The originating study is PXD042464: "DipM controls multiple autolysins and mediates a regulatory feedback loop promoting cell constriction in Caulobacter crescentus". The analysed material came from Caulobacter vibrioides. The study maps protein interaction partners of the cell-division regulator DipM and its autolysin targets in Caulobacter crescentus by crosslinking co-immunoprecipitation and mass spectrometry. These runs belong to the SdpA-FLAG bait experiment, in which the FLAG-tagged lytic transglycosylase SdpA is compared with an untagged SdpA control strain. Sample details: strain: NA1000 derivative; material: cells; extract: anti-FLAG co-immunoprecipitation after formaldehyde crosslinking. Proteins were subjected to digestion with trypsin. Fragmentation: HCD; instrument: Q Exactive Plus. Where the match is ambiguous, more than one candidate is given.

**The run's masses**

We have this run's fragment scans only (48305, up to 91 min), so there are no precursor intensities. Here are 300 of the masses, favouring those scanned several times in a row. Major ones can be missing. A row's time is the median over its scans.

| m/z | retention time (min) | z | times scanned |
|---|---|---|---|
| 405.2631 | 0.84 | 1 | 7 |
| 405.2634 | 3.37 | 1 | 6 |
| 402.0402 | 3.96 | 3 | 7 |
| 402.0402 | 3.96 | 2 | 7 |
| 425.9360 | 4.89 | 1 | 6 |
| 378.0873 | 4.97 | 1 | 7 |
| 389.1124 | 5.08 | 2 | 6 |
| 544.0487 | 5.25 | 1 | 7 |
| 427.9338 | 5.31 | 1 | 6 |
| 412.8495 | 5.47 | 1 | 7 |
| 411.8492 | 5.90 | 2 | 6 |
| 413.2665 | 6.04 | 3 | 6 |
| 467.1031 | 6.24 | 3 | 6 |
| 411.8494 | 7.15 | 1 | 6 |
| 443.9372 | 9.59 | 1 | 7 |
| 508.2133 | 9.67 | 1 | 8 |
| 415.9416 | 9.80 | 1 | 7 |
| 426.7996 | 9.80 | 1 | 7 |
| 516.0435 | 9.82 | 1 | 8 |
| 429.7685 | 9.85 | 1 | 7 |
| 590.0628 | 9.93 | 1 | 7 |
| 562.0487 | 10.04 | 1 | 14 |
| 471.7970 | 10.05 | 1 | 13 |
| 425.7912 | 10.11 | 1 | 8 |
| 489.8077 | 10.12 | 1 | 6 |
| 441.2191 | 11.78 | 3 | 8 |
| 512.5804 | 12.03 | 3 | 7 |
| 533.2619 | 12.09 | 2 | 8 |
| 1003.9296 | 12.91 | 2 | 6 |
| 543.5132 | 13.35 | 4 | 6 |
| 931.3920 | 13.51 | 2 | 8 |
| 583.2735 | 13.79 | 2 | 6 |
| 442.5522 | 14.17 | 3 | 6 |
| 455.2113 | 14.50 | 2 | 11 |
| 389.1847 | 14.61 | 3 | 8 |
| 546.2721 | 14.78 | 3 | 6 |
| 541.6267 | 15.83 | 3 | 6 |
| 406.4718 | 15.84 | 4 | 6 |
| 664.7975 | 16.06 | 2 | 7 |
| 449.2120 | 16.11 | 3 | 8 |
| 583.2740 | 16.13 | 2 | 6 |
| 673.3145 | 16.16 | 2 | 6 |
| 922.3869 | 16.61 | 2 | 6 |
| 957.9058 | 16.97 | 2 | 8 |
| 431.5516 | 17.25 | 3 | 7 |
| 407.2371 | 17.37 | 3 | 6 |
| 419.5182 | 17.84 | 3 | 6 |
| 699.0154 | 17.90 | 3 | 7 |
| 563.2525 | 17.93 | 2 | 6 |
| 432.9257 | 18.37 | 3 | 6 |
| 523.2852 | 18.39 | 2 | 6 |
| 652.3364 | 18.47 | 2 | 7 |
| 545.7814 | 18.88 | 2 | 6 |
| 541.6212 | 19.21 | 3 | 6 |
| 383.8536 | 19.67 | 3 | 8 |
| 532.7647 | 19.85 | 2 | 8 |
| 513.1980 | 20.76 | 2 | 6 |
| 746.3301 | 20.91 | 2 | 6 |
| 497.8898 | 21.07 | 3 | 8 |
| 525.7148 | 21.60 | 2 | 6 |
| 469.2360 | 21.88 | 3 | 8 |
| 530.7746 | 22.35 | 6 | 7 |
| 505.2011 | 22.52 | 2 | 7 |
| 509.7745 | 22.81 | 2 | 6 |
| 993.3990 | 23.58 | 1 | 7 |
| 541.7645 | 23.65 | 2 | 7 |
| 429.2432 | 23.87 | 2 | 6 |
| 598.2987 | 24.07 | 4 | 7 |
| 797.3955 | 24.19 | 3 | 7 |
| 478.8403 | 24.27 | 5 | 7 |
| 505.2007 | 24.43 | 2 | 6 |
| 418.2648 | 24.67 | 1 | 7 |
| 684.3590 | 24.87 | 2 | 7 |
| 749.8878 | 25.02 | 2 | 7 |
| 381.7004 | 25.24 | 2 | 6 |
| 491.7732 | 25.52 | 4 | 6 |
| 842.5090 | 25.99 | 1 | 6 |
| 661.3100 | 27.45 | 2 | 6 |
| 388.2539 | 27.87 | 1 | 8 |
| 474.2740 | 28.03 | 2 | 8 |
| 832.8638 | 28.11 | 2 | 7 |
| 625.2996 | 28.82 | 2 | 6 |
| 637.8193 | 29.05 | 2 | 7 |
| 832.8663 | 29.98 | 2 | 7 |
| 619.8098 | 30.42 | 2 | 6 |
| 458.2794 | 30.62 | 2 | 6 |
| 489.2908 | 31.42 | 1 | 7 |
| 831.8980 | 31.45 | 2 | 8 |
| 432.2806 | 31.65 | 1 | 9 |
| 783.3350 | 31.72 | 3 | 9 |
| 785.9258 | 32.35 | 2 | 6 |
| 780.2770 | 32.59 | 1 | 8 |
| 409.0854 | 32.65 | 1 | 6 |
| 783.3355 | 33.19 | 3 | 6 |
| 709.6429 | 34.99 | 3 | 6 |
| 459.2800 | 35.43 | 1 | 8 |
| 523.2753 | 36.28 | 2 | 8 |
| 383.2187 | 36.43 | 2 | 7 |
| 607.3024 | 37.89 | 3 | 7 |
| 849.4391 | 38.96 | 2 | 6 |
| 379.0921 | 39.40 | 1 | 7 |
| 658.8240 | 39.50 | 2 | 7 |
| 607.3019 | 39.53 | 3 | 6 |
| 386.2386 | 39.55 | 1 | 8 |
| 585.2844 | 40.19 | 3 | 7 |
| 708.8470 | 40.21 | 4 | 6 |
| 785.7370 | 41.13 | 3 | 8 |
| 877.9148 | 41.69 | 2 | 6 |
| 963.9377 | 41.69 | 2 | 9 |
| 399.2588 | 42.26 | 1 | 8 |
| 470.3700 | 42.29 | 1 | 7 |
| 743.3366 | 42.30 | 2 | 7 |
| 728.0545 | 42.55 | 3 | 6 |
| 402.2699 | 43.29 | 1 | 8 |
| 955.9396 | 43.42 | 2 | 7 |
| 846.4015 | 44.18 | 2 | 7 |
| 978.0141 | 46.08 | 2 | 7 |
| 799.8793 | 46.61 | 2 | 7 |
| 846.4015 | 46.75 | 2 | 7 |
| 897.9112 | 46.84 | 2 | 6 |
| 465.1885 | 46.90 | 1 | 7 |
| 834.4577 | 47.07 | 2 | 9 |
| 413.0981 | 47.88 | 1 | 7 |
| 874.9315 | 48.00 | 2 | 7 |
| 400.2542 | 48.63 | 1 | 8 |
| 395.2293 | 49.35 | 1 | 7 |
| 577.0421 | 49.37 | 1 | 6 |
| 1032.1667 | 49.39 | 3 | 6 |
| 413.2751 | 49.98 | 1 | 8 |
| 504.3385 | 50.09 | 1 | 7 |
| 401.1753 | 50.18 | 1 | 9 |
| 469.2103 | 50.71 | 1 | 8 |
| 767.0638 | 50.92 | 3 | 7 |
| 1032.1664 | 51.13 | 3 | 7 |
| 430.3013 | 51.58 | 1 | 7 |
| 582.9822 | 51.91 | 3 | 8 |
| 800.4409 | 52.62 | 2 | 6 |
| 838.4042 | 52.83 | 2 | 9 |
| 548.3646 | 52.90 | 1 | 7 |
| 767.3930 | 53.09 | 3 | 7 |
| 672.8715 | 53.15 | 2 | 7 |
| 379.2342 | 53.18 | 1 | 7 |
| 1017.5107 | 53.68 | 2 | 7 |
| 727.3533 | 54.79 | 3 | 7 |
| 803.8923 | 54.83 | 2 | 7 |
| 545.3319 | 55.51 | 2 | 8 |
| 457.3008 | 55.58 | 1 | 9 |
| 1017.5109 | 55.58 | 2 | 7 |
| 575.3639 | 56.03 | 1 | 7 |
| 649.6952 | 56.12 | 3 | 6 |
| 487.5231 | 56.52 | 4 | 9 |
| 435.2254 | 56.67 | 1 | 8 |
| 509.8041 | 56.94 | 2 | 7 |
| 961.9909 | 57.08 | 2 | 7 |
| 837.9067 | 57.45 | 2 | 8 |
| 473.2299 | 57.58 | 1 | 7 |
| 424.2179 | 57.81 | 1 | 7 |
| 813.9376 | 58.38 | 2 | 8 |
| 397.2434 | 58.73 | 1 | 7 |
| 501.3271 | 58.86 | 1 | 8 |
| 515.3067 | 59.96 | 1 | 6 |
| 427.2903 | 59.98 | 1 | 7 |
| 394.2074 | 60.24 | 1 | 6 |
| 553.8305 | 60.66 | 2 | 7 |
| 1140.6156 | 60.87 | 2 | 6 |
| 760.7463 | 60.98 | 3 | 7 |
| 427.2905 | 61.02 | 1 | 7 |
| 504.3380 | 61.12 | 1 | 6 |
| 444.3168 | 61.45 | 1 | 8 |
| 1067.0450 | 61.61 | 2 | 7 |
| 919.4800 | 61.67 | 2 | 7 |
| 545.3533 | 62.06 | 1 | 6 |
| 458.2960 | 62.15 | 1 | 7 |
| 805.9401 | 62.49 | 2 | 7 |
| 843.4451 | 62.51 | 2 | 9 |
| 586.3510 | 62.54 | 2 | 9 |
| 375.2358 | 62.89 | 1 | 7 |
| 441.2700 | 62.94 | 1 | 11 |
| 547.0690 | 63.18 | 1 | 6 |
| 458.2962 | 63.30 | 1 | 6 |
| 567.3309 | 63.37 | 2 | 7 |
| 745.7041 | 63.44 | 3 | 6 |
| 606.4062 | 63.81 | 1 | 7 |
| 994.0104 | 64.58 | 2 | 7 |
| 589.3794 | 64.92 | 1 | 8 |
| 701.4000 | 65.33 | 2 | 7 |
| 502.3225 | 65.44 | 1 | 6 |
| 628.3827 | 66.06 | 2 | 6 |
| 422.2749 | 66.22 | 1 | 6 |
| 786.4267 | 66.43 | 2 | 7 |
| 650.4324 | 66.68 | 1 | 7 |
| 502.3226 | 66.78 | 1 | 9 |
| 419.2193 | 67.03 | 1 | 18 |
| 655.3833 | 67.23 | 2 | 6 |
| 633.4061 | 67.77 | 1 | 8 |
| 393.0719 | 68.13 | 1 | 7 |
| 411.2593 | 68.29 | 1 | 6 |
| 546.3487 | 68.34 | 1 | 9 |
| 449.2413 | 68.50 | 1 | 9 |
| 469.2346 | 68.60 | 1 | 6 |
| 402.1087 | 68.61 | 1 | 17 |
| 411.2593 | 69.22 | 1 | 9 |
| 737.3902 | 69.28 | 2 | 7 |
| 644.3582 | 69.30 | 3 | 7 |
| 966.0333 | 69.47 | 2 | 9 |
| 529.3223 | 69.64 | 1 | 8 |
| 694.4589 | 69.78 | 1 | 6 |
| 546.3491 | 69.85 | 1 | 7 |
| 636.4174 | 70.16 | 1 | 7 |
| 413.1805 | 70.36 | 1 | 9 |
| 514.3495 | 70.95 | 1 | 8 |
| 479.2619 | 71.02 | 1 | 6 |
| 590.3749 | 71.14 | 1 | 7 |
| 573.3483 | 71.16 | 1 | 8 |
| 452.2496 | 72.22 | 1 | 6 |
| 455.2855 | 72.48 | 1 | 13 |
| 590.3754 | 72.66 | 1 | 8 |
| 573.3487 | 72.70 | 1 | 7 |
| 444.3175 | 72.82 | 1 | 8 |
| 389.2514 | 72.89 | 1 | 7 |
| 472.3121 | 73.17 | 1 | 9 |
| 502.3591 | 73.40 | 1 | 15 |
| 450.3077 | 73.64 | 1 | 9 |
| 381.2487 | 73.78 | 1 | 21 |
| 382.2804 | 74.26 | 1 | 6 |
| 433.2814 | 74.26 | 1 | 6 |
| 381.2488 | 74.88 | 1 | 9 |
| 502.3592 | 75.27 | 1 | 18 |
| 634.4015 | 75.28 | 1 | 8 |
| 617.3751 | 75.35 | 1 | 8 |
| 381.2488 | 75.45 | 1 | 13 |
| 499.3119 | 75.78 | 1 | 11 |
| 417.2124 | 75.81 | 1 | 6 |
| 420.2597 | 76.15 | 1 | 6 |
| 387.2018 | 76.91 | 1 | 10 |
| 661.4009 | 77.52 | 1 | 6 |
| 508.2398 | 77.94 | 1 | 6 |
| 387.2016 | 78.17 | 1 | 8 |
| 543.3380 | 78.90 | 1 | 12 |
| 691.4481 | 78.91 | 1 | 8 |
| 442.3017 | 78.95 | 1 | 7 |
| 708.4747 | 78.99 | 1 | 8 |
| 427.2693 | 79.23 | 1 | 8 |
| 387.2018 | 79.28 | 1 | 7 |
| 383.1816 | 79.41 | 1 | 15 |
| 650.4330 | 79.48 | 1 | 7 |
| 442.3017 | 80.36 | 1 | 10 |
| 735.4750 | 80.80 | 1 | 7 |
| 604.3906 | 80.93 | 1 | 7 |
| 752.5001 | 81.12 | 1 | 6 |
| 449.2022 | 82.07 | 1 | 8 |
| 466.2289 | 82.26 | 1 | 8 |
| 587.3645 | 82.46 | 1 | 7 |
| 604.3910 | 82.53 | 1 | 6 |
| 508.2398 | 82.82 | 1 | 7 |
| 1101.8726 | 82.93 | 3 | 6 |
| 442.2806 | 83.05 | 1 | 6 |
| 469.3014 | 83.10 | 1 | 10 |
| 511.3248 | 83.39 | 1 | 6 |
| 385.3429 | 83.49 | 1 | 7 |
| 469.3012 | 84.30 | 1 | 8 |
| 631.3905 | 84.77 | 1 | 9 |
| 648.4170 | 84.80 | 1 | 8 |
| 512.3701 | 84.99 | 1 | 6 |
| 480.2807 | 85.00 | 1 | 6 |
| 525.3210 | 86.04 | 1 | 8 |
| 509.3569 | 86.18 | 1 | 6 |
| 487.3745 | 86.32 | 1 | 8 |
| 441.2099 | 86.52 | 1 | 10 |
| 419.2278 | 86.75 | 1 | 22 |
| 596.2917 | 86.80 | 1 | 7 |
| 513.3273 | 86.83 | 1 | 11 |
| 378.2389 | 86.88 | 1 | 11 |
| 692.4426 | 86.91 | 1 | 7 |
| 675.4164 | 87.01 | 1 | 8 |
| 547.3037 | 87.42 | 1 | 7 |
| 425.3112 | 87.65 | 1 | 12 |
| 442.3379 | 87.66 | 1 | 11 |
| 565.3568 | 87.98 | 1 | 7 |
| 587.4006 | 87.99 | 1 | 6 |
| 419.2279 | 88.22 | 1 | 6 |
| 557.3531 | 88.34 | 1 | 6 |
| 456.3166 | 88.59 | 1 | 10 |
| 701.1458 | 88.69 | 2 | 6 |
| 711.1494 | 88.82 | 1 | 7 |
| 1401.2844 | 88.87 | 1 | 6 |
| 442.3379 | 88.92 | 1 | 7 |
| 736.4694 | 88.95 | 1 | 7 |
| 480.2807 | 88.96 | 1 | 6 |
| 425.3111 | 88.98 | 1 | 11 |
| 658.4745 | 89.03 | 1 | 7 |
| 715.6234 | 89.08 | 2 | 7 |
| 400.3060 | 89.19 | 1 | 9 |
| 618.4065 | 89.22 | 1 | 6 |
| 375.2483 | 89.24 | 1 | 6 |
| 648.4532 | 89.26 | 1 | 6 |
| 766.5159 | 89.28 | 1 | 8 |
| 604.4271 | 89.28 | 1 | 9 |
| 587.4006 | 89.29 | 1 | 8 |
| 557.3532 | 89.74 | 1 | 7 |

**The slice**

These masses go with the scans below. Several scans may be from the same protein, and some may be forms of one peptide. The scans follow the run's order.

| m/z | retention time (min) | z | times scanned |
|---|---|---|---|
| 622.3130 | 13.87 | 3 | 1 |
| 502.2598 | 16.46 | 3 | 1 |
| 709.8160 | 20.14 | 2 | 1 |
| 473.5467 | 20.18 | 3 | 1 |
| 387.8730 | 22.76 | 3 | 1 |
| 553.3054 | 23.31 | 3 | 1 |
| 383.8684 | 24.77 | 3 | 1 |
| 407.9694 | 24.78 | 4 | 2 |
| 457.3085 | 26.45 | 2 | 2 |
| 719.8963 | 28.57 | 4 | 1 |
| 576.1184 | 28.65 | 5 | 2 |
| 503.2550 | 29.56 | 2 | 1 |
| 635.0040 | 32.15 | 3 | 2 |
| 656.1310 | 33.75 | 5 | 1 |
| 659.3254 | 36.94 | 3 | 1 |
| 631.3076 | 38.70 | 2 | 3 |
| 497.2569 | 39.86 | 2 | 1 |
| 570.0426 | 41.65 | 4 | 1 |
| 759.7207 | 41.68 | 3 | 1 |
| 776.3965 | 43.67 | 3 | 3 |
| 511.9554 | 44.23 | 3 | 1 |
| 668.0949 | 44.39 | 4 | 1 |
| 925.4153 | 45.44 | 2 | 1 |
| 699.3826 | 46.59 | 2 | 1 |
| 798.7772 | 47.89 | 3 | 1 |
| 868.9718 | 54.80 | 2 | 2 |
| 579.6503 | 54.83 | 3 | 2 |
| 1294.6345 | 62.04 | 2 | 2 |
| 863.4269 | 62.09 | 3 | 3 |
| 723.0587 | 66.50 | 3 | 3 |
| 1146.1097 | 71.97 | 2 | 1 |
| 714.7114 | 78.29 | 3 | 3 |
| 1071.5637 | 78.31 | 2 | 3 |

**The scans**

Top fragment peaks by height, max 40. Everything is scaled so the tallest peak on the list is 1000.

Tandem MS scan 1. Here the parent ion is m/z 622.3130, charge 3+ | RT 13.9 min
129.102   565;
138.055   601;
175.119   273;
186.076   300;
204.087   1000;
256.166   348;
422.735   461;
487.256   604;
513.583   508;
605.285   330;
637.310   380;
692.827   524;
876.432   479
Top hit: AALAHQGGADEPLTDSRR
Certainty: 90%
Protein: Fumarylacetoacetate (FAA) hydrolase family protein (CCNA_01486, A0A0H3C821)
Explained peaks:
- y1, 175.119
- y7(2+), 422.735
- y8(2+), 487.256
- y12(2+), 637.310
- b3, 256.166
- y13-NH3(2+), 692.827

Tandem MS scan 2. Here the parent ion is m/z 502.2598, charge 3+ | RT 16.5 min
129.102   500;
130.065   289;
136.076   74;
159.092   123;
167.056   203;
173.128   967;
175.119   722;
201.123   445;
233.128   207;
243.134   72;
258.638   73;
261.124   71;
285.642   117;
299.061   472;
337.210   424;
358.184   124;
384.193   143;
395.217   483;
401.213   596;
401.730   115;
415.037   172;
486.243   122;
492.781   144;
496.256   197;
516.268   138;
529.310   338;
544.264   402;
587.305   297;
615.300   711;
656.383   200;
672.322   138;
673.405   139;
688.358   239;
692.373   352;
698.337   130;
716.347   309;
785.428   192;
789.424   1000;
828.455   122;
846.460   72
Top hit: RSGGWATPYKPER
Certainty: 99%
Protein: DNA-directed RNA polymerase subunit beta (rpoB, B8GZW7)
Explained peaks:
- y1, 175.119
- y3, 401.213
- y4, 529.310
- y5, 692.373
- y6, 789.424
- y6(2+), 395.217
- b4, 358.184
- b5, 544.264
- b6, 615.300
- b7, 716.347
- b7-H2O, 698.337
- a5, 516.268
- a6, 587.305
- p-H2O(3+), 496.256
- internal PY-CO, 233.128
- internal PY, 261.124
- imm Y, 136.076
- imm W, 159.092

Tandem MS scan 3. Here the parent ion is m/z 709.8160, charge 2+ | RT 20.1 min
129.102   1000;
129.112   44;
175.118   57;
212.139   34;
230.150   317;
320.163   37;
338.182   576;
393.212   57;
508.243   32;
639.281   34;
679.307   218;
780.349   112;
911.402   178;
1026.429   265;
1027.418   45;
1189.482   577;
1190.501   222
Top hit: TKYDMTPEDYR
Certainty: 99%
Protein: ROS/MUCR transcriptional regulator MucR2 (mucR2, A0A0H3C684)
Explained peaks:
- y1, 175.118
- y2, 338.182
- y5, 679.307
- y6, 780.349
- y7, 911.402
- y8, 1026.429
- y9, 1189.482
- b2, 230.150
- b3, 393.212
- b4, 508.243
- b5, 639.281
- b2-H2O, 212.139
- imm R, 129.112

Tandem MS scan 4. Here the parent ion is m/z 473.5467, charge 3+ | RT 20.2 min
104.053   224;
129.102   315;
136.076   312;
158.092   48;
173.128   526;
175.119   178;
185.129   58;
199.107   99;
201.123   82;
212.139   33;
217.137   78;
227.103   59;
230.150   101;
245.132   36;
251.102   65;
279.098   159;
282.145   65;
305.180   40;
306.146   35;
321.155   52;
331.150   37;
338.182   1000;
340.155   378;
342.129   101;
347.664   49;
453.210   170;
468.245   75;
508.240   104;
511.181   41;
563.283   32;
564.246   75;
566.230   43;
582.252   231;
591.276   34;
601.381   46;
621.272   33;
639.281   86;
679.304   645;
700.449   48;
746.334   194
The same neutral mass as scan 3, in a different charge state and at about the same time. Shared peaks include that scan's b2, b4, b5, y1, y2 and y5.
Top hit: TKYDMTPEDYR
Certainty: 98%
Protein: ROS/MUCR transcriptional regulator MucR2 (mucR2, A0A0H3C684)
Explained peaks:
- y1, 175.119
- y2, 338.182
- y3, 453.210
- y4, 582.252
- y5, 679.304
- y5(2+), 340.155
- b2, 230.150
- b4, 508.240
- b5, 639.281
- y1-NH3, 158.092
- y2-NH3, 321.155
- y4-H2O, 564.246
- y5-H2O(2+), 331.150
- b2-H2O, 212.139
- b5-H2O, 621.272
- internal TP, 199.107
- internal PE, 227.103
- internal YD-CO, 251.102
- internal YD, 279.098
- internal PED, 342.129
- imm M, 104.053
- imm Y, 136.076

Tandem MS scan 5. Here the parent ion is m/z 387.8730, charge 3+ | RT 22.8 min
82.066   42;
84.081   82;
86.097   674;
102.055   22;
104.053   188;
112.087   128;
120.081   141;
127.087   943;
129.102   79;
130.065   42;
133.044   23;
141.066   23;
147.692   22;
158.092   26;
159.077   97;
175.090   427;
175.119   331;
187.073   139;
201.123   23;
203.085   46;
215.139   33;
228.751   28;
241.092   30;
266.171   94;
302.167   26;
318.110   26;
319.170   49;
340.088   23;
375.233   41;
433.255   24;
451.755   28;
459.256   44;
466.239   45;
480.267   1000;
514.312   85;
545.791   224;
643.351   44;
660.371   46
Top hit: AMGELESLRR
Certainty: 99%
Protein: DNA-directed RNA polymerase subunit beta (rpoB, B8GZW7)
Explained peaks:
- y1, 175.119
- y4(2+), 266.171
- y7(2+), 451.755
- y8(2+), 480.267
- y9(2+), 545.791
- b2, 203.085
- y1-NH3, 158.092
- y4-NH3, 514.312
- y5-NH3, 643.351
- a2, 175.090
- internal GE-CO, 159.077
- internal GE, 187.073
- internal SL, 201.123
- internal MGE, 318.110
- imm L/I, 86.097
- imm E, 102.055
- imm M, 104.053
- imm R-NH3, 112.087

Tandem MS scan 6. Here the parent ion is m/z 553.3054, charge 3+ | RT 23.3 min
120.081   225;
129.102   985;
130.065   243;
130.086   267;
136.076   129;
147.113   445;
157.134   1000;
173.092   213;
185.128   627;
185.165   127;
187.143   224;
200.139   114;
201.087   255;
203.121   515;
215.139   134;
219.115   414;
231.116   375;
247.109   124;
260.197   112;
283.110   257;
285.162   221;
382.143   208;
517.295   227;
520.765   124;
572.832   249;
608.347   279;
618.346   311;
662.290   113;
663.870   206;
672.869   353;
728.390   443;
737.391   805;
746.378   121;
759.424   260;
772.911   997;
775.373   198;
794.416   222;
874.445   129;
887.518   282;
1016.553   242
Top hit: LAEEAKEKLEEQIK
Certainty: 99%
Protein: ATP synthase subunit b (atpF, Q9AB66)
Explained peaks:
- y1, 147.113
- y2, 260.197
- y4, 517.295
- y6, 759.424
- y7, 887.518
- y8, 1016.553
- y9(2+), 572.832
- y10(2+), 608.347
- y11(2+), 672.869
- y12(2+), 737.391
- y13(2+), 772.911
- b2, 185.128
- y1-H2O, 129.102
- y1-NH3, 130.086
- y11-H2O(2+), 663.870
- y12-H2O(2+), 728.390
- a2, 157.134
- internal AE-CO, 173.092
- internal AK, 200.139
- internal AE, 201.087

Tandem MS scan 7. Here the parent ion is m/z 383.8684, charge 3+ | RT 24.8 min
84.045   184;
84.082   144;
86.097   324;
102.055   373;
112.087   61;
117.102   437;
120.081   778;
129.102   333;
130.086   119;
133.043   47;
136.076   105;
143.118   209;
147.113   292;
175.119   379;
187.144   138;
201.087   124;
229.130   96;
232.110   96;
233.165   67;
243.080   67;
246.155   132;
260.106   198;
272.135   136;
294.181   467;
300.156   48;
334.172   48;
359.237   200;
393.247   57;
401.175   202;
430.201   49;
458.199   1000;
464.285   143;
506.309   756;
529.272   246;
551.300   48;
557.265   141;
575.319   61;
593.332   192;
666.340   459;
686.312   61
Top hit: RDEGVEAVFK
Certainty: 99%
Protein: DNA-directed RNA polymerase subunit beta (rpoB, B8GZW7)
Explained peaks:
- y1, 147.113
- y2, 294.181
- y3, 393.247
- y4, 464.285
- y5, 593.332
- b2, 272.135
- b3, 401.175
- b4, 458.199
- b5, 557.265
- b6, 686.312
- y1-H2O, 129.102
- y1-NH3, 130.086
- y5-H2O, 575.319
- a4, 430.201
- a5, 529.272
- internal EA, 201.087
- internal VEA, 300.156
- imm E-H2O, 84.045
- imm K-NH3, 84.082
- imm E, 102.055
- imm R-NH3, 112.087
- imm F, 120.081

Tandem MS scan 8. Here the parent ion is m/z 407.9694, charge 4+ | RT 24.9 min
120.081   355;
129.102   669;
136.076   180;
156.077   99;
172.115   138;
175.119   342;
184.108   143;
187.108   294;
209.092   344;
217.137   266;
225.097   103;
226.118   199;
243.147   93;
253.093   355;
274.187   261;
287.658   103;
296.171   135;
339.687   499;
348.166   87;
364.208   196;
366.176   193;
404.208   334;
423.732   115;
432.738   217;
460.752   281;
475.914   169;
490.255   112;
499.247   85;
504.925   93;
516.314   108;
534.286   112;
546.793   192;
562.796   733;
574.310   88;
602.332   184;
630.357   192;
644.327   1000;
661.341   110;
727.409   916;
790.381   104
Top hit: VNKYGFIESPYRR
Certainty: 99%
Protein: DNA-directed RNA polymerase subunit beta (rpoB, B8GZW7)
Explained peaks:
- y1, 175.119
- y4(2+), 296.171
- y5(2+), 339.687
- y6(2+), 404.208
- y7(2+), 460.752
- y8(2+), 534.286
- y9(2+), 562.796
- y10(2+), 644.327
- y4-NH3, 574.310
- y4-NH3(2+), 287.658
- y5-NH3, 661.341
- y6-NH3, 790.381
- internal NK, 243.147
- imm F, 120.081
- imm Y, 136.076

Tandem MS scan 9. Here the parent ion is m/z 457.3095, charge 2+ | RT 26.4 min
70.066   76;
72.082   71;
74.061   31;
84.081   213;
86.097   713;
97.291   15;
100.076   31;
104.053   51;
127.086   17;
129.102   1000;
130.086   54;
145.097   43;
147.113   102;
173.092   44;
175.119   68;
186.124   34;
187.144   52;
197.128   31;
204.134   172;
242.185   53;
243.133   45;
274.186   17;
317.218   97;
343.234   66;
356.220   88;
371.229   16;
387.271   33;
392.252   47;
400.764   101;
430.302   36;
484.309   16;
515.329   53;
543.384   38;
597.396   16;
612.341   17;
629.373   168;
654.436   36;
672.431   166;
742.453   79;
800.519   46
Top hit: LKELLIGK
Certainty: 99%
Protein: DNA-directed RNA polymerase subunit beta (rpoB, B8GZW7)
Explained peaks:
- y1, 147.113
- y2, 204.134
- y3, 317.218
- y4, 430.302
- y5, 543.384
- y6, 672.431
- y7, 800.519
- y7(2+), 400.764
- b2, 242.185
- b3, 371.229
- b4, 484.309
- b5, 597.396
- y1-H2O, 129.102
- y1-NH3, 130.086
- y2-H2O, 186.124
- y7-NH3(2+), 392.252
- a3, 343.234
- internal EL, 243.133
- internal ELL, 356.220
- imm K-NH3, 84.081
- imm L/I, 86.097

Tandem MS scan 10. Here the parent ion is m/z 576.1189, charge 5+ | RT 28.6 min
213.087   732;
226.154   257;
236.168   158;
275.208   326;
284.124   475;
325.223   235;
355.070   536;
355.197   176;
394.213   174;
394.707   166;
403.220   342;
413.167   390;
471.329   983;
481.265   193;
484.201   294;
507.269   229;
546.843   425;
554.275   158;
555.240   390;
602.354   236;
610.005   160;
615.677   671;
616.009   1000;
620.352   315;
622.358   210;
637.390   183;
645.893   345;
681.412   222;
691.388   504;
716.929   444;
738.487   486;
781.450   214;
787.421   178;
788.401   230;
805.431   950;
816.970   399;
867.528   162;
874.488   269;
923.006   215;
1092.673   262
Top hit: QVHAALANVGAPDAEAAPTPKEPAVPVKK
Certainty: 99%
Protein: ROS/MUCR transcriptional regulator MucR2 (mucR2, A0A0H3C684)
Explained peaks:
- y2, 275.208
- y4, 471.329
- y4(2+), 236.168
- y7, 738.487
- y8, 867.528
- y10, 1092.673
- y10(2+), 546.843
- y12(2+), 645.893
- y13(2+), 681.412
- y14(2+), 716.929
- y15(2+), 781.450
- y16(2+), 816.970
- y17(2+), 874.488
- y18(2+), 923.006
- y18(3+), 615.677
- b5, 507.269
- b6, 620.352
- b7, 691.388
- b8, 805.431
- b8(2+), 403.220
- b10(2+), 481.265
- b8-H2O, 787.421
- b8-NH3, 788.401
- b8-H2O(2+), 394.213
- b8-NH3(2+), 394.707
- internal PD, 213.087
- internal PK, 226.154
- internal APD, 284.124
- internal PVK, 325.223
- internal PKE, 355.197
- internal PDAE, 413.167
- internal PDAEA, 484.201
- internal PDAEAA, 555.240
- internal PKEPAV, 622.358
- y18(3+) isotope, 616.009

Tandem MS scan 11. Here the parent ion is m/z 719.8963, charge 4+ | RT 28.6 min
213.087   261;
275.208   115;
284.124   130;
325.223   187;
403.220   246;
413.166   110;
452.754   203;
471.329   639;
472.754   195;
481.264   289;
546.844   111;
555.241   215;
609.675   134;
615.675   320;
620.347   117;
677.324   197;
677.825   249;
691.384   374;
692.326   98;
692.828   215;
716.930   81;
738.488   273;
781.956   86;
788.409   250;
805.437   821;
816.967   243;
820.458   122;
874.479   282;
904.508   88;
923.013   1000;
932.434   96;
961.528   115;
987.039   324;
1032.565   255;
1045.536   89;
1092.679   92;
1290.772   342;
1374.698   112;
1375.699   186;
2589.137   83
The same neutral mass as scan 10, in a different charge state and at about the same time. Shared peaks include scan 10's y7, y10, y10(2+), y14(2+), y16(2+), y17(2+), y18(2+) and y18(3+).
Top hit: QVHAALANVGAPDAEAAPTPKEPAVPVKK
Certainty: 98%
Protein: ROS/MUCR transcriptional regulator MucR2 (mucR2, A0A0H3C684)
Explained peaks:
- y2, 275.208
- y4, 471.329
- y7, 738.488
- y10, 1092.679
- y10(2+), 546.844
- y12, 1290.772
- y14(2+), 716.930
- y16(2+), 816.967
- y17(2+), 874.479
- y18(2+), 923.013
- y18(3+), 615.675
- y20(2+), 987.039
- b6, 620.347
- b7, 691.384
- b8, 805.437
- b8(2+), 403.220
- b9, 904.508
- b9(2+), 452.754
- b10, 961.528
- b10(2+), 481.264
- b11, 1032.565
- b8-NH3, 788.409
- b10-NH3(2+), 472.754
- internal PD, 213.087
- internal APD, 284.124
- internal PVK, 325.223
- internal PDAE, 413.166
- internal PDAEAA, 555.241

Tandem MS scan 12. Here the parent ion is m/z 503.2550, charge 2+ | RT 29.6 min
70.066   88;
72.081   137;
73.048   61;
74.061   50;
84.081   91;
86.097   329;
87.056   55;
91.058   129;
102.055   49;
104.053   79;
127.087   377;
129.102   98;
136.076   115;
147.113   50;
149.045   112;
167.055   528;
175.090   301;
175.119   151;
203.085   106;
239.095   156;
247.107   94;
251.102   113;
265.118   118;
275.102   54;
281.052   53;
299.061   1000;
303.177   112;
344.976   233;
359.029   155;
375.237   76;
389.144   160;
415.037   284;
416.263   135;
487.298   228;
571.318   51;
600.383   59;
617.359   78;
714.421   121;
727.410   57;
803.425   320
Top hit: AMGELESLR
Certainty: 99%
Protein: DNA-directed RNA polymerase subunit beta (rpoB, B8GZW7)
Explained peaks:
- y1, 175.119
- y3, 375.237
- y5, 617.359
- y7, 803.425
- b2, 203.085
- b4, 389.144
- a2, 175.090
- imm L/I, 86.097
- imm E, 102.055
- imm M, 104.053
Likely interfering peptide: EYNLALGAR [z=2] - y3 303.177, y4 416.263, y5 487.298, y6 600.383, y7 714.421

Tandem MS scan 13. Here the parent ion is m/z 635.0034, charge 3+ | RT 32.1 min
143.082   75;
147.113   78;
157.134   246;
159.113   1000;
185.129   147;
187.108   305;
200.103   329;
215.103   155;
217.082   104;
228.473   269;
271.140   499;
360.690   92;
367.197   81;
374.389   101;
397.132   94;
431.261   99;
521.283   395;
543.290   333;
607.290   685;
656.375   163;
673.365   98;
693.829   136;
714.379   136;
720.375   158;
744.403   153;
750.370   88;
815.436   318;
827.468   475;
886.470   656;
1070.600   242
Top hit: LAGAKGDTLVDAAIGQM[+15.9949]GAK
Certainty: 90%
Protein: ATP synthase subunit b (atpF, Q9AB66)
Explained peaks:
- y1, 147.113
- y6, 607.290
- y7, 720.375
- y7(2+), 360.690
- b2, 185.129
- b8, 714.379
- b9, 827.468
- b11(2+), 521.283
- y6-CH4SO, 543.290
- y7-CH4SO, 656.375
- a2, 157.134
- internal AGA, 200.103

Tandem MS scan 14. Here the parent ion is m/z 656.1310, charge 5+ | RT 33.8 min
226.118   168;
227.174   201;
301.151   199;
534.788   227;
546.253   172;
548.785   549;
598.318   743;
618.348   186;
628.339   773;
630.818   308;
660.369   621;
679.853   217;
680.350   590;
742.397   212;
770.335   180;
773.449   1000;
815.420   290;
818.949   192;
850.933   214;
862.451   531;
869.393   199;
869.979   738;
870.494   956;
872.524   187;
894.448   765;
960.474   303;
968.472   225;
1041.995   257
Top hit: VKDGKPQDEVVYMSAM[+15.9949]EESKHVIAQSNIK
Certainty: 90%
Protein: DNA-directed RNA polymerase subunit beta (rpoB, B8GZW7)
Explained peaks:
- y6, 660.369
- y7, 773.449
- y8, 872.524
- y14(2+), 815.420
- y15(2+), 850.933
- y16(2+), 894.448
- b10(2+), 548.785
- b11(2+), 598.318
- b12(2+), 679.853
- b26(3+), 968.472
- y16-CH4SO(2+), 862.451
- internal PQ, 226.118
- internal KDG, 301.151

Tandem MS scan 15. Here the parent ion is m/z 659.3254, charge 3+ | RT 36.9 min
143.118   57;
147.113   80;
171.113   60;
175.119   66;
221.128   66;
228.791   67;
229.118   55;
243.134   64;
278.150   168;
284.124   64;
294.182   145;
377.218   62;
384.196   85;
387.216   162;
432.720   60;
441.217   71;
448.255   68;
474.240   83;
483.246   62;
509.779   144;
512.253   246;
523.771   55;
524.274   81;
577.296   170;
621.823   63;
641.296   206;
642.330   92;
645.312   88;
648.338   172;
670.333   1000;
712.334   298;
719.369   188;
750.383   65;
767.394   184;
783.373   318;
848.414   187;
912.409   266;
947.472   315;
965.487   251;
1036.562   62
Top hit: VMRPGEPPTVEAAEAM[+15.9949]FK
Certainty: 99%
Protein: DNA-directed RNA polymerase subunit beta (rpoB, B8GZW7)
Explained peaks:
- y1, 147.113
- y2, 294.182
- y3, 441.217
- y4, 512.253
- y5, 641.296
- y6, 712.334
- y7, 783.373
- y8, 912.409
- b3, 387.216
- b6, 670.333
- b7, 767.394
- b7(2+), 384.196
- b8(2+), 432.720
- b9, 965.487
- b9(2+), 483.246
- y3-CH4SO, 377.218
- y4-CH4SO, 448.255
- y5-CH4SO, 577.296
- y6-CH4SO, 648.338
- y7-CH4SO, 719.369
- y8-CH4SO, 848.414
- y12-NH3(2+), 645.312
- b9-H2O, 947.472
- b9-H2O(2+), 474.240
- b10-H2O(2+), 523.771
- internal VE, 229.118
- internal PGE, 284.124
- internal PPTVE, 524.274

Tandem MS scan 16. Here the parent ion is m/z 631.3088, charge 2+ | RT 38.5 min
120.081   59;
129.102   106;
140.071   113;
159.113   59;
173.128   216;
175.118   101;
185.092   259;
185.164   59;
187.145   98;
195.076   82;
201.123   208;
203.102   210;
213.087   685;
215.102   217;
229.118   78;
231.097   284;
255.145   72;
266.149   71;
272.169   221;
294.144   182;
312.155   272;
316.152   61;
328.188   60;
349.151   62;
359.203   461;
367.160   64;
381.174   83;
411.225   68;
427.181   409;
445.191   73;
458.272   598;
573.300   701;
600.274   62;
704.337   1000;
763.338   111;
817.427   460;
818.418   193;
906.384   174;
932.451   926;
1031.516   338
Top hit: ETVDLMDVSPR
Certainty: 99%
Protein: DNA-directed RNA polymerase subunit beta (rpoB, B8GZW7)
Explained peaks:
- y1, 175.118
- y2, 272.169
- y3, 359.203
- y4, 458.272
- y5, 573.300
- y6, 704.337
- y7, 817.427
- y8, 932.451
- y9, 1031.516
- b2, 231.097
- b4, 445.191
- y2-NH3, 255.145
- b2-H2O, 213.087
- b3-H2O, 312.155
- b4-H2O, 427.181
- a2, 203.102
- internal TV-CO, 173.128
- internal SP, 185.092
- internal TV, 201.123
- internal VD, 215.102
- internal DL, 229.118
- internal TVD, 316.152
- internal VDL, 328.188

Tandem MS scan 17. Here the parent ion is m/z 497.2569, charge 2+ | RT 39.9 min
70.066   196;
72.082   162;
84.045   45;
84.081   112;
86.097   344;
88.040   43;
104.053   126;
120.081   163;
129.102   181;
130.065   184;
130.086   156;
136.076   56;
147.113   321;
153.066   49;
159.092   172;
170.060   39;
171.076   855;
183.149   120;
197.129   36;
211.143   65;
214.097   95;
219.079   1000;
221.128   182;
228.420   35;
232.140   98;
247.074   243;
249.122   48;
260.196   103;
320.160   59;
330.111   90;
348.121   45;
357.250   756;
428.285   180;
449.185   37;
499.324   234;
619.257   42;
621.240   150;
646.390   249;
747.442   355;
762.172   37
Top hit: DMTFAAPLK
Certainty: 99%
Protein: DNA-directed RNA polymerase subunit beta (rpoB, B8GZW7)
Explained peaks:
- y1, 147.113
- y2, 260.196
- y3, 357.250
- y4, 428.285
- y5, 499.324
- y6, 646.390
- y7, 747.442
- b2, 247.074
- b3, 348.121
- y1-H2O, 129.102
- y1-NH3, 130.086
- b3-H2O, 330.111
- b6-H2O, 619.257
- a1, 88.040
- a2, 219.079
- internal PL-CO, 183.149
- internal PL, 211.143
- internal TF-CO, 221.128
- internal TF, 249.122
- internal TFA, 320.160
- imm P, 70.066
- imm K-NH3, 84.081
- imm L/I, 86.097
- imm M, 104.053
- imm F, 120.081

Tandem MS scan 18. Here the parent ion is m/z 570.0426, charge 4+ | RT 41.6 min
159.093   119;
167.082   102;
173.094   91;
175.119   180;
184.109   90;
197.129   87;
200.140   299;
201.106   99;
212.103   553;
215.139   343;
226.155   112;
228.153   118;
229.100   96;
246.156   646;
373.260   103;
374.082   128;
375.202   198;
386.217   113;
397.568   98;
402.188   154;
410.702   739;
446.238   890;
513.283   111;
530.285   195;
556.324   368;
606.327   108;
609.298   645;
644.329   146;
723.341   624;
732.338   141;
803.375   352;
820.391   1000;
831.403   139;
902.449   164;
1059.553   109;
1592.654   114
Top hit: AKWGLPKDYPMVAPNYAEAR
Certainty: 99%
Protein: ROS/MUCR transcriptional regulator MucR2 (mucR2, A0A0H3C684)
Explained peaks:
- y1, 175.119
- y2, 246.156
- y3, 375.202
- y4, 446.238
- y5, 609.298
- y6, 723.341
- y7, 820.391
- y7(2+), 410.702
- b2, 200.140
- b3, 386.217
- b5, 556.324
- b9, 1059.553
- b9(2+), 530.285
- b11(2+), 644.329
- y7-NH3, 803.375
- y7-NH3(2+), 402.188
- internal PN-CO, 184.109
- internal PM-CO, 201.106
- internal PN, 212.103
- internal PK, 226.155
- internal PM, 229.100
- internal PKDYPM, 732.338
- imm W, 159.093

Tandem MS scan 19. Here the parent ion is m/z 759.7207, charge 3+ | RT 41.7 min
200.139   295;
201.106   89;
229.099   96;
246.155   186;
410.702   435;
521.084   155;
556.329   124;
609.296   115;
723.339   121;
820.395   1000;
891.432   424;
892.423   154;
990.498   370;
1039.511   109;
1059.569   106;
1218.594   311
The same neutral mass as scan 18, at another charge and at about the same time. Shared peaks include scan 18's b2, b5, b9, y2, y5, y6, y7 and y7(2+).
Top hit: AKWGLPKDYPMVAPNYAEAR
Certainty: 90%
Protein: ROS/MUCR transcriptional regulator MucR2 (mucR2, A0A0H3C684)
Explained peaks:
- y2, 246.155
- y5, 609.296
- y6, 723.339
- y7, 820.395
- y7(2+), 410.702
- y8, 891.432
- y9, 990.498
- y11, 1218.594
- y18(2+), 1039.511
- b2, 200.139
- b5, 556.329
- b9, 1059.569
- internal PM-CO, 201.106
- internal PM, 229.099

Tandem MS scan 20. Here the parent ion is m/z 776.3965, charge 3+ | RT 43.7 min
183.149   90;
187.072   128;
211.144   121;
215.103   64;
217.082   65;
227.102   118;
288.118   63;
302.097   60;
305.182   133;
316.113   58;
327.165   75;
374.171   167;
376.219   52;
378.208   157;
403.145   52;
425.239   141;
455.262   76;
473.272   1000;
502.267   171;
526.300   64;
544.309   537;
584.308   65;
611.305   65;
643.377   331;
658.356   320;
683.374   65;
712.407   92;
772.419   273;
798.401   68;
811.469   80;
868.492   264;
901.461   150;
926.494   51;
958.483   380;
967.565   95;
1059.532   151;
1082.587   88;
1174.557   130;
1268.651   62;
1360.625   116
Top hit: GVKPEFPLVDADTGEEVAPAGTK
Certainty: 99%
Protein: DNA-directed RNA polymerase subunit beta (rpoB, B8GZW7)
Explained peaks:
- y3, 305.182
- y4, 376.219
- y5, 473.272
- y6, 544.309
- y7, 643.377
- y8, 772.419
- y9, 901.461
- y10, 958.483
- y11, 1059.532
- y12, 1174.557
- y14, 1360.625
- b6, 658.356
- b7(2+), 378.208
- b8, 868.492
- b9, 967.565
- b10, 1082.587
- b12, 1268.651
- y5-H2O, 455.262
- y6-H2O, 526.300
- internal PL-CO, 183.149
- internal DA, 187.072
- internal PL, 211.144
- internal VD, 215.103
- internal DT, 217.082
- internal PE, 227.102
- internal ADT, 288.118
- internal DAD, 302.097
- internal GEE, 316.113
- internal PAGT, 327.165
- internal PEF, 374.171
- internal DADT, 403.145
- internal PLVD, 425.239
- internal KPEF, 502.267
- internal PEFPL, 584.308
- internal PLVDAD, 611.305
- internal PEFPLV, 683.374

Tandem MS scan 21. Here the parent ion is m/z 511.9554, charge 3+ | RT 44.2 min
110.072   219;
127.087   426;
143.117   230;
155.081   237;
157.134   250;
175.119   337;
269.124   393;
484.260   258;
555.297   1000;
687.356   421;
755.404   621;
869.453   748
Top hit: GPNIGLINSLATHAR
Certainty: 99%
Protein: DNA-directed RNA polymerase subunit beta (rpoB, B8GZW7)
Explained peaks:
- y1, 175.119
- y4, 484.260
- y5, 555.297
- y7, 755.404
- y8, 869.453
- b2, 155.081
- b3, 269.124
- a2, 127.087
- imm H, 110.072

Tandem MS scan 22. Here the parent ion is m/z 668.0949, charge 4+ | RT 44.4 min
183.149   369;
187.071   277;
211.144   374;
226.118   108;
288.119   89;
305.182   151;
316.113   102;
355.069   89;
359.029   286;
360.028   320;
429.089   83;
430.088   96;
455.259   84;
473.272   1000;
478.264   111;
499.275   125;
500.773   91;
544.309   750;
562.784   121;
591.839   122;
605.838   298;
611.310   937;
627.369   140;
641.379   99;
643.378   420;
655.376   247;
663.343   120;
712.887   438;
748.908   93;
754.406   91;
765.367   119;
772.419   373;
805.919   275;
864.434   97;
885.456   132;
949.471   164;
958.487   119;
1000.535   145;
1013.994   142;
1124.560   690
Against scan 20, this peptide measures about 342.18 Da heavier. Shared peaks include scan 20's y3, y5, y6, y7, y8 and y10. Moved by the same mass: that scan's b6 to 1000.535 (b8 here).
Top hit: WRGVKPEFPLVDADTGEEVAPAGTK
Certainty: 99%
Protein: DNA-directed RNA polymerase subunit beta (rpoB, B8GZW7)
Explained peaks:
- y3, 305.182
- y5, 473.272
- y6, 544.309
- y7, 643.378
- y8, 772.419
- y10, 958.487
- b4, 499.275
- b5, 627.369
- b8, 1000.535
- b8(2+), 500.773
- b10(2+), 605.838
- b11(2+), 655.376
- b12(2+), 712.887
- b14(2+), 805.919
- b17(2+), 949.471
- b18(2+), 1013.994
- y5-H2O, 455.259
- y8-H2O, 754.406
- internal PL-CO, 183.149
- internal DA, 187.071
- internal PL, 211.144
- internal PAG, 226.118
- internal ADT, 288.119
- internal GEE, 316.113

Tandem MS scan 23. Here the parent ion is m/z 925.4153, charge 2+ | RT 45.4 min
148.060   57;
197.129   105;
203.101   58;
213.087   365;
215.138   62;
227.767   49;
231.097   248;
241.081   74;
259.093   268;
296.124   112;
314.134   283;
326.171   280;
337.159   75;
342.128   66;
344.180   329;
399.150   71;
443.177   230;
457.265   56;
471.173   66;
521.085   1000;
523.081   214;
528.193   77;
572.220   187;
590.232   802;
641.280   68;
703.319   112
Top hit: LTEIYGPDEELPDTEE
Certainty: 90%
Protein: DNA-directed RNA polymerase subunit beta (rpoB, B8GZW7)
Explained peaks:
- y1, 148.060
- y5, 590.232
- y6, 703.319
- b2, 215.138
- b3, 344.180
- b4, 457.265
- y2-H2O, 259.093
- y5-H2O, 572.220
- b2-H2O, 197.129
- b3-H2O, 326.171
- internal TE-CO, 203.101
- internal PD, 213.087
- internal TE, 231.097
- internal PDT-H2O, 296.124
- internal PDT, 314.134
- internal PDE, 342.128
- internal GPDE, 399.150
- internal PDTE, 443.177
- internal PDEE, 471.173

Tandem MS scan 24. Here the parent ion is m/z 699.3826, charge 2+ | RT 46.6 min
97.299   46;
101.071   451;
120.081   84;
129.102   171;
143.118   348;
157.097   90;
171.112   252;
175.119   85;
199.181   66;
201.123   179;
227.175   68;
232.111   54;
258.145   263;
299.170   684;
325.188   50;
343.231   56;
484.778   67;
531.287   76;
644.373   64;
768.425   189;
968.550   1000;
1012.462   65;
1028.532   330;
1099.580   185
Top hit: AVQMPNLIEVQR
Certainty: 99%
Protein: DNA-directed RNA polymerase subunit beta (rpoB, B8GZW7)
Explained peaks:
- y1, 175.119
- y4, 531.287
- y5, 644.373
- y8, 968.550
- y8(2+), 484.778
- y9, 1099.580
- b2, 171.112
- b3, 299.170
- a2, 143.118
- internal LI-CO, 199.181
- internal LI, 227.175
- internal PNL, 325.188
- imm Q, 101.071

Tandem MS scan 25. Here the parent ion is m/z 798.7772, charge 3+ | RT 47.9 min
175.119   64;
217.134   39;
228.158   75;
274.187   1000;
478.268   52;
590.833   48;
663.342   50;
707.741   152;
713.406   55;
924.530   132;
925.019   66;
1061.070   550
Top hit: ASDVRDTSLRLPPGVAGTIVDVR
Certainty: 60%
Protein: DNA-directed RNA polymerase subunit beta (rpoB, B8GZW7), if the peptide is right
Explained peaks:
- y1, 175.119
- y2, 274.187
- y12(2+), 590.833
- y20(3+), 707.741
- b21(2+), 1061.070
- y18-H2O(2+), 924.530
- y18-NH3(2+), 925.019

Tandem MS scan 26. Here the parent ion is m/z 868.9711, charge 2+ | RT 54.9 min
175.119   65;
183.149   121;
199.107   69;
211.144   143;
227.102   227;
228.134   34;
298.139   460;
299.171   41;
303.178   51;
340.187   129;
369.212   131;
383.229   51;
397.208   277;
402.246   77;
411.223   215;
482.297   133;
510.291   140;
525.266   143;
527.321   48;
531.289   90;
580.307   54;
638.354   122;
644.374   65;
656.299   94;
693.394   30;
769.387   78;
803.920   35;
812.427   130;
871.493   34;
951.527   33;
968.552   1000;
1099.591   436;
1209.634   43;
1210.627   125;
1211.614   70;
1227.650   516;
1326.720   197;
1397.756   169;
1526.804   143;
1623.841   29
Against scan 24, the neutral mass is about 339.18 Da heavier. The peaks in common include that scan's y1, y4, y5, y8 and y9. Moved by the same mass: that scan's b2 to 510.291 (b5 here), b3 to 638.354 (b6 here).
Top hit: IPEAVQMPNLIEVQR
Certainty: 99%
Protein: DNA-directed RNA polymerase subunit beta (rpoB, B8GZW7)
Explained peaks:
- y1, 175.119
- y2, 303.178
- y3, 402.246
- y4, 531.289
- y5, 644.374
- y7, 871.493
- y8, 968.552
- y9, 1099.591
- y10, 1227.650
- y11, 1326.720
- y12, 1397.756
- y13, 1526.804
- y14, 1623.841
- y14(2+), 812.427
- b2, 211.144
- b3, 340.187
- b4, 411.223
- b5, 510.291
- b6, 638.354
- b7, 769.387
- y8-NH3, 951.527
- y10-H2O, 1209.634
- y10-NH3, 1210.627
- y14-NH3(2+), 803.920
- a2, 183.149
- a4, 383.229
- a5, 482.297
- internal PE-CO, 199.107
- internal PE, 227.102
- internal VQ, 228.134
- internal PEA, 298.139
- internal AVQ, 299.171
- internal PEAV, 397.208
- internal PEAVQ, 525.266

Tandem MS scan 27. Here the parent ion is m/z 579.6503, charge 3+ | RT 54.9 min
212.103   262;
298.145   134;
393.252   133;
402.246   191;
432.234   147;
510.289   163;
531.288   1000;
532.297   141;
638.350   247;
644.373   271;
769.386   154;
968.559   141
Same neutral mass as scan 26, at another charge and at about the same time. Shared peaks include that scan's b5, b6, b7, y3, y4, y5 and y8.
Top hit: IPEAVQMPNLIEVQR
Certainty: 90%
Protein: DNA-directed RNA polymerase subunit beta (rpoB, B8GZW7)
Explained peaks:
- y3, 402.246
- y4, 531.288
- y5, 644.373
- y8, 968.559
- b5, 510.289
- b6, 638.350
- b7, 769.386
- internal PN, 212.103

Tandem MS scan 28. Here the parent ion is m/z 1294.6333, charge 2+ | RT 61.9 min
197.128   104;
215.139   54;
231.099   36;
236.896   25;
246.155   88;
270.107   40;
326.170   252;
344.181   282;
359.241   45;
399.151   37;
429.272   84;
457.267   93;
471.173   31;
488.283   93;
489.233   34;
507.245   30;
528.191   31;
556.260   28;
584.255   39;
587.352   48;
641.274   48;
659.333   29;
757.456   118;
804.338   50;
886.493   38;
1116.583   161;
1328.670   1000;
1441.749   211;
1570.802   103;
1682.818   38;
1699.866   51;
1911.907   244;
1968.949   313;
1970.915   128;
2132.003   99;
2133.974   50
Against scan 23, this peptide measures about 738.44 Da heavier. The peaks in common include scan 23's b2, b3 and b4. Shifted by that mass: that scan's y1 to 886.493 (y8 here), y5 to 1328.670 (y12 here), y6 to 1441.749 (y13 here).
Top hit: LTEIYGPDEELPDTEEGLVELAR
Certainty: 99%
Protein: DNA-directed RNA polymerase subunit beta (rpoB, B8GZW7)
Explained peaks:
- y2, 246.155
- y3, 359.241
- y4, 488.283
- y5, 587.352
- y7, 757.456
- y8, 886.493
- y10, 1116.583
- y12, 1328.670
- y13, 1441.749
- y14, 1570.802
- y15, 1699.866
- y17, 1911.907
- y18, 1968.949
- y19, 2132.003
- b2, 215.139
- b3, 344.181
- b4, 457.267
- y15-NH3, 1682.818
- b2-H2O, 197.128
- b3-H2O, 326.170
- b6-H2O, 659.333
- a4, 429.272
- internal TE, 231.099
- internal GPD, 270.107
- internal GPDE, 399.151
- internal PDEE, 471.173
- internal TEIY, 507.245
- internal PDEEL, 584.255

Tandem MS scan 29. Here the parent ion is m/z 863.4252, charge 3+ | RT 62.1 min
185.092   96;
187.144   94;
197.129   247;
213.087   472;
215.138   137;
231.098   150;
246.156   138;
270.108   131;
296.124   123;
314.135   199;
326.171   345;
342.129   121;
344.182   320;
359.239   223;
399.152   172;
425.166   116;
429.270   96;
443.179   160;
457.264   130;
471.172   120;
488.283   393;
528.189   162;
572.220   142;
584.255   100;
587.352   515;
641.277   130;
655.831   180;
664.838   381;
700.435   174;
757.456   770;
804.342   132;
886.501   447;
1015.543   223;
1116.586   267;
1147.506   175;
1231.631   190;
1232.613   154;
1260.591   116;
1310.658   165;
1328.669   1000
The same neutral mass as scan 28, at another charge and at about the same time. The peaks in common include scan 28's y2, y3, y4, y5, y7, y8, y10 and y12.
Top hit: LTEIYGPDEELPDTEEGLVELAR
Certainty: 99%
Protein: DNA-directed RNA polymerase subunit beta (rpoB, B8GZW7)
Explained peaks:
- y2, 246.156
- y3, 359.239
- y4, 488.283
- y5, 587.352
- y6, 700.435
- y7, 757.456
- y8, 886.501
- y9, 1015.543
- y10, 1116.586
- y12, 1328.669
- y12(2+), 664.838
- b2, 215.138
- b3, 344.182
- b4, 457.264
- b10, 1147.506
- b11, 1260.591
- y12-H2O, 1310.658
- y12-H2O(2+), 655.831
- b2-H2O, 197.129
- b3-H2O, 326.171
- a2, 187.144
- a4, 429.270
- internal PD-CO, 185.092
- internal PD, 213.087
- internal TE, 231.098
- internal GPD, 270.108
- internal PDT-H2O, 296.124
- internal PDT, 314.135
- internal PDE, 342.129
- internal GPDE, 399.152
- internal PDTE, 443.179
- internal PDEE, 471.172
- internal PDTEE, 572.220
- internal PDEEL, 584.255

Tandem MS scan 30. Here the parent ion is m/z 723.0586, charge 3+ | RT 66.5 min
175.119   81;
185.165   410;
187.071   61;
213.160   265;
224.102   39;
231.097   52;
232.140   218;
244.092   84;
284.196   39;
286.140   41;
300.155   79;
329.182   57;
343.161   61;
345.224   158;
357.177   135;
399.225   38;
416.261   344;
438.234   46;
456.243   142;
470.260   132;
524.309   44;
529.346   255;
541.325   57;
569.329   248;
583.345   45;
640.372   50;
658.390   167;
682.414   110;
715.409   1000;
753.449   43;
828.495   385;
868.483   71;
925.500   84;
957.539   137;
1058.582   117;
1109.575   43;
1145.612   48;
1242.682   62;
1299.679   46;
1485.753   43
Top hit: IVAGDIIADGPSTELGELALGR
Certainty: 99%
Protein: DNA-directed RNA polymerase subunit beta (rpoB, B8GZW7)
Explained peaks:
- y1, 175.119
- y2, 232.140
- y3, 345.224
- y4, 416.261
- y5, 529.346
- y6, 658.390
- y7, 715.409
- y8, 828.495
- y9, 957.539
- y10, 1058.582
- y11, 1145.612
- y13, 1299.679
- y15, 1485.753
- b2, 213.160
- b3, 284.196
- b5, 456.243
- b6, 569.329
- b7, 682.414
- b8, 753.449
- b9, 868.483
- b10, 925.500
- b12, 1109.575
- y6-H2O, 640.372
- y9-H2O(2+), 470.260
- b5-H2O, 438.234
- a2, 185.165
- internal AD, 187.071
- internal TE, 231.097
- internal AGD, 244.092
- internal GDI, 286.140
- internal IAD, 300.155
- internal VAGD, 343.161
- internal AGDI, 357.177
- internal GDII, 399.225

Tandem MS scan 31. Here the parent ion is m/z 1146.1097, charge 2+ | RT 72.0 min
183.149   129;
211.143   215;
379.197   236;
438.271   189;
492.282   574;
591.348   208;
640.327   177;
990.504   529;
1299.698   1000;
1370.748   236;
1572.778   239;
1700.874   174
Top hit: [-17.0265]-QAVPLVQSDAPLVGTGMEAVVAR
Certainty: 90%
Protein: DNA-directed RNA polymerase subunit beta (rpoB, B8GZW7)
Explained peaks:
- y10, 990.504
- y13, 1299.698
- y14, 1370.748
- y17, 1700.874
- b4, 379.197
- b5, 492.282
- b6, 591.348
- internal PL-CO, 183.149
- internal PL, 211.143
- internal PLVQ, 438.271
- internal PLVQSD, 640.327

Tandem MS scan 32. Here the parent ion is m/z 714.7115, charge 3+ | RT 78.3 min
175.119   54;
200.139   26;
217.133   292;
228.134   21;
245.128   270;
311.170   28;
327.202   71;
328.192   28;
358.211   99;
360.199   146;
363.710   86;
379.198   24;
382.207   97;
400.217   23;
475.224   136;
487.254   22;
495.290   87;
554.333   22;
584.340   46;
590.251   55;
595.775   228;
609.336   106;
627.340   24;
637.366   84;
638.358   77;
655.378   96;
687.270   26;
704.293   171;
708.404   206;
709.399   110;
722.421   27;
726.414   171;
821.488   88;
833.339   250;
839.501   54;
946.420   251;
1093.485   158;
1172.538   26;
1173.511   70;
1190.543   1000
Top hit: QVVSVAAALIPFLENDDANR
Certainty: 99%
Protein: DNA-directed RNA polymerase subunit beta (rpoB, B8GZW7)
Explained peaks:
- y1, 175.119
- y3, 360.199
- y4, 475.224
- y5, 590.251
- y6, 704.293
- y7, 833.339
- y8, 946.420
- y9, 1093.485
- y10, 1190.543
- y10(2+), 595.775
- b2, 228.134
- b3, 327.202
- b6, 584.340
- b7, 655.378
- b8, 726.414
- b9, 839.501
- y6-NH3, 687.270
- y10-H2O, 1172.538
- y10-NH3, 1173.511
- b5-H2O, 495.290
- b7-H2O, 637.366
- b8-H2O, 708.404
- b9-H2O, 821.488
- a2, 200.139
- internal PF-CO, 217.133
- internal PF, 245.128
- internal IPF, 358.211
- internal PFLE, 487.254

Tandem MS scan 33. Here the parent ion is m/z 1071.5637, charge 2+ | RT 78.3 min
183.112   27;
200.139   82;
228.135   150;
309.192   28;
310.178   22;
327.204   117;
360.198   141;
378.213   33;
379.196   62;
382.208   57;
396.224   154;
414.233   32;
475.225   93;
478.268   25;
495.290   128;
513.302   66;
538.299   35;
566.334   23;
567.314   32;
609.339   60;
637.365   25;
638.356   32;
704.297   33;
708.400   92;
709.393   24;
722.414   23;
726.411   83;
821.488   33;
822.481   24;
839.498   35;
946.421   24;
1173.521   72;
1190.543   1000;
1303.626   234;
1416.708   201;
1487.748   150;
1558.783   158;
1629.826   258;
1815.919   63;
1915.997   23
The same neutral mass as scan 32, in a different charge state and at about the same time. Recurring here: scan 32's b3, b8, b9, y3, y4, y6, y8 and y10.
Top hit: QVVSVAAALIPFLENDDANR
Certainty: 99%
Protein: DNA-directed RNA polymerase subunit beta (rpoB, B8GZW7)
Explained peaks:
- y3, 360.198
- y4, 475.225
- y6, 704.297
- y8, 946.421
- y10, 1190.543
- y11, 1303.626
- y12, 1416.708
- y13, 1487.748
- y14, 1558.783
- y15, 1629.826
- y17, 1815.919
- b2, 228.135
- b3, 327.204
- b4, 414.233
- b5, 513.302
- b8, 726.411
- b9, 839.498
- y10-NH3, 1173.521
- b3-H2O, 309.192
- b3-NH3, 310.178
- b4-H2O, 396.224
- b5-H2O, 495.290
- b6-H2O, 566.334
- b6-NH3, 567.314
- b7-H2O, 637.365
- b8-H2O, 708.400
- b8-NH3, 709.393
- b9-H2O, 821.488
- a2, 200.139

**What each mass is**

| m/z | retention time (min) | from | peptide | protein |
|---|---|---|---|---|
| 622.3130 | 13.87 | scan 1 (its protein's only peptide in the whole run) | AALAHQGGADEPLTDSRR | Fumarylacetoacetate (FAA) hydrolase family protein (A0A0H3C821) (rests on one peptide) |
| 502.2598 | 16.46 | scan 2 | RSGGWATPYKPER | rpoB |
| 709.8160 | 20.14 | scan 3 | TKYDMTPEDYR | mucR2 |
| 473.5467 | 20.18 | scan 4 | TKYDMTPEDYR | mucR2 |
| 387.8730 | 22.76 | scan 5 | AMGELESLRR | rpoB |
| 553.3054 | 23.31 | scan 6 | LAEEAKEKLEEQIK | atpF |
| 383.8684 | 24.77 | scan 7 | RDEGVEAVFK | rpoB |
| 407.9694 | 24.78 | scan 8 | VNKYGFIESPYRR | rpoB |
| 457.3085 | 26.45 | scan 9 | LKELLIGK | rpoB |
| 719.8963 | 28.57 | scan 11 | QVHAALANVGAPDAEAAPTPKEPAVPVKK | mucR2 |
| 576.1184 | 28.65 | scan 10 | QVHAALANVGAPDAEAAPTPKEPAVPVKK | mucR2 |
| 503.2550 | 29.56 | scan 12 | AMGELESLR | rpoB |
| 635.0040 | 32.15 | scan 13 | LAGAKGDTLVDAAIGQM[+15.9949]GAK | atpF |
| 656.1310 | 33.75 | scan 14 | VKDGKPQDEVVYMSAM[+15.9949]EESKHVIAQSNIK | rpoB |
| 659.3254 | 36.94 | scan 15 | VMRPGEPPTVEAAEAM[+15.9949]FK | rpoB |
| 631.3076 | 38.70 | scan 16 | ETVDLMDVSPR | rpoB |
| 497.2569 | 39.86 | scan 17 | DMTFAAPLK | rpoB |
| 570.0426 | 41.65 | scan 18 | AKWGLPKDYPMVAPNYAEAR | mucR2 |
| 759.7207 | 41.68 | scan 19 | AKWGLPKDYPMVAPNYAEAR | mucR2 |
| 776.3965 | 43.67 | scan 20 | GVKPEFPLVDADTGEEVAPAGTK | rpoB |
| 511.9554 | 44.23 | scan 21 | GPNIGLINSLATHAR | rpoB |
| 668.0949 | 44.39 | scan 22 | WRGVKPEFPLVDADTGEEVAPAGTK | rpoB |
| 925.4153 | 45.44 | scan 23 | LTEIYGPDEELPDTEE | rpoB |
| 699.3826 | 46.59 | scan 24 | AVQMPNLIEVQR | rpoB |
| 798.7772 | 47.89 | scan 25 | ASDVRDTSLRLPPGVAGTIVDVR (uncertain) | rpoB, if the peptide is right |
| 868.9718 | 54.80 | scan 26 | IPEAVQMPNLIEVQR | rpoB |
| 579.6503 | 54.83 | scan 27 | IPEAVQMPNLIEVQR | rpoB |
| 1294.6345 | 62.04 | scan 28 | LTEIYGPDEELPDTEEGLVELAR | rpoB |
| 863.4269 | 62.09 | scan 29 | LTEIYGPDEELPDTEEGLVELAR | rpoB |
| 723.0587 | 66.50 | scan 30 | IVAGDIIADGPSTELGELALGR | rpoB |
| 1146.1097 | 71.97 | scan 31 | [-17.0265]-QAVPLVQSDAPLVGTGMEAVVAR | rpoB |
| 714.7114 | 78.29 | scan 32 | QVVSVAAALIPFLENDDANR | rpoB |
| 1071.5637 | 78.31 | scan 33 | QVVSVAAALIPFLENDDANR | rpoB |

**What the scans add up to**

- Scans 2, 5, 7, 8, 9, 12, 14, 15, 16, 17, 20, 21, 22, 23, 24, 26, 27, 28, 29, 30, 31, 32 and 33: 20 peptides of DNA-directed RNA polymerase subunit beta (rpoB, B8GZW7). These scans cover residues 18-32, 49-58, 93-101, 239-276, 377-394, 574-630, 655-685, 695-717, 783-804, 981-988, 1025-1034 and 1166-1188 of its 1356 residues. Scan 25 may belong here too.
- Scans 3, 4, 10, 11, 18 and 19: 3 peptides of ROS/MUCR transcriptional regulator MucR2 (mucR2, A0A0H3C684). These scans cover residues 35-63 and 88-118 of its 139 residues.
- Scans 6 and 13: 2 peptides of ATP synthase subunit b (atpF, Q9AB66). These scans cover residues 94-107 and 148-167 of its 169 residues.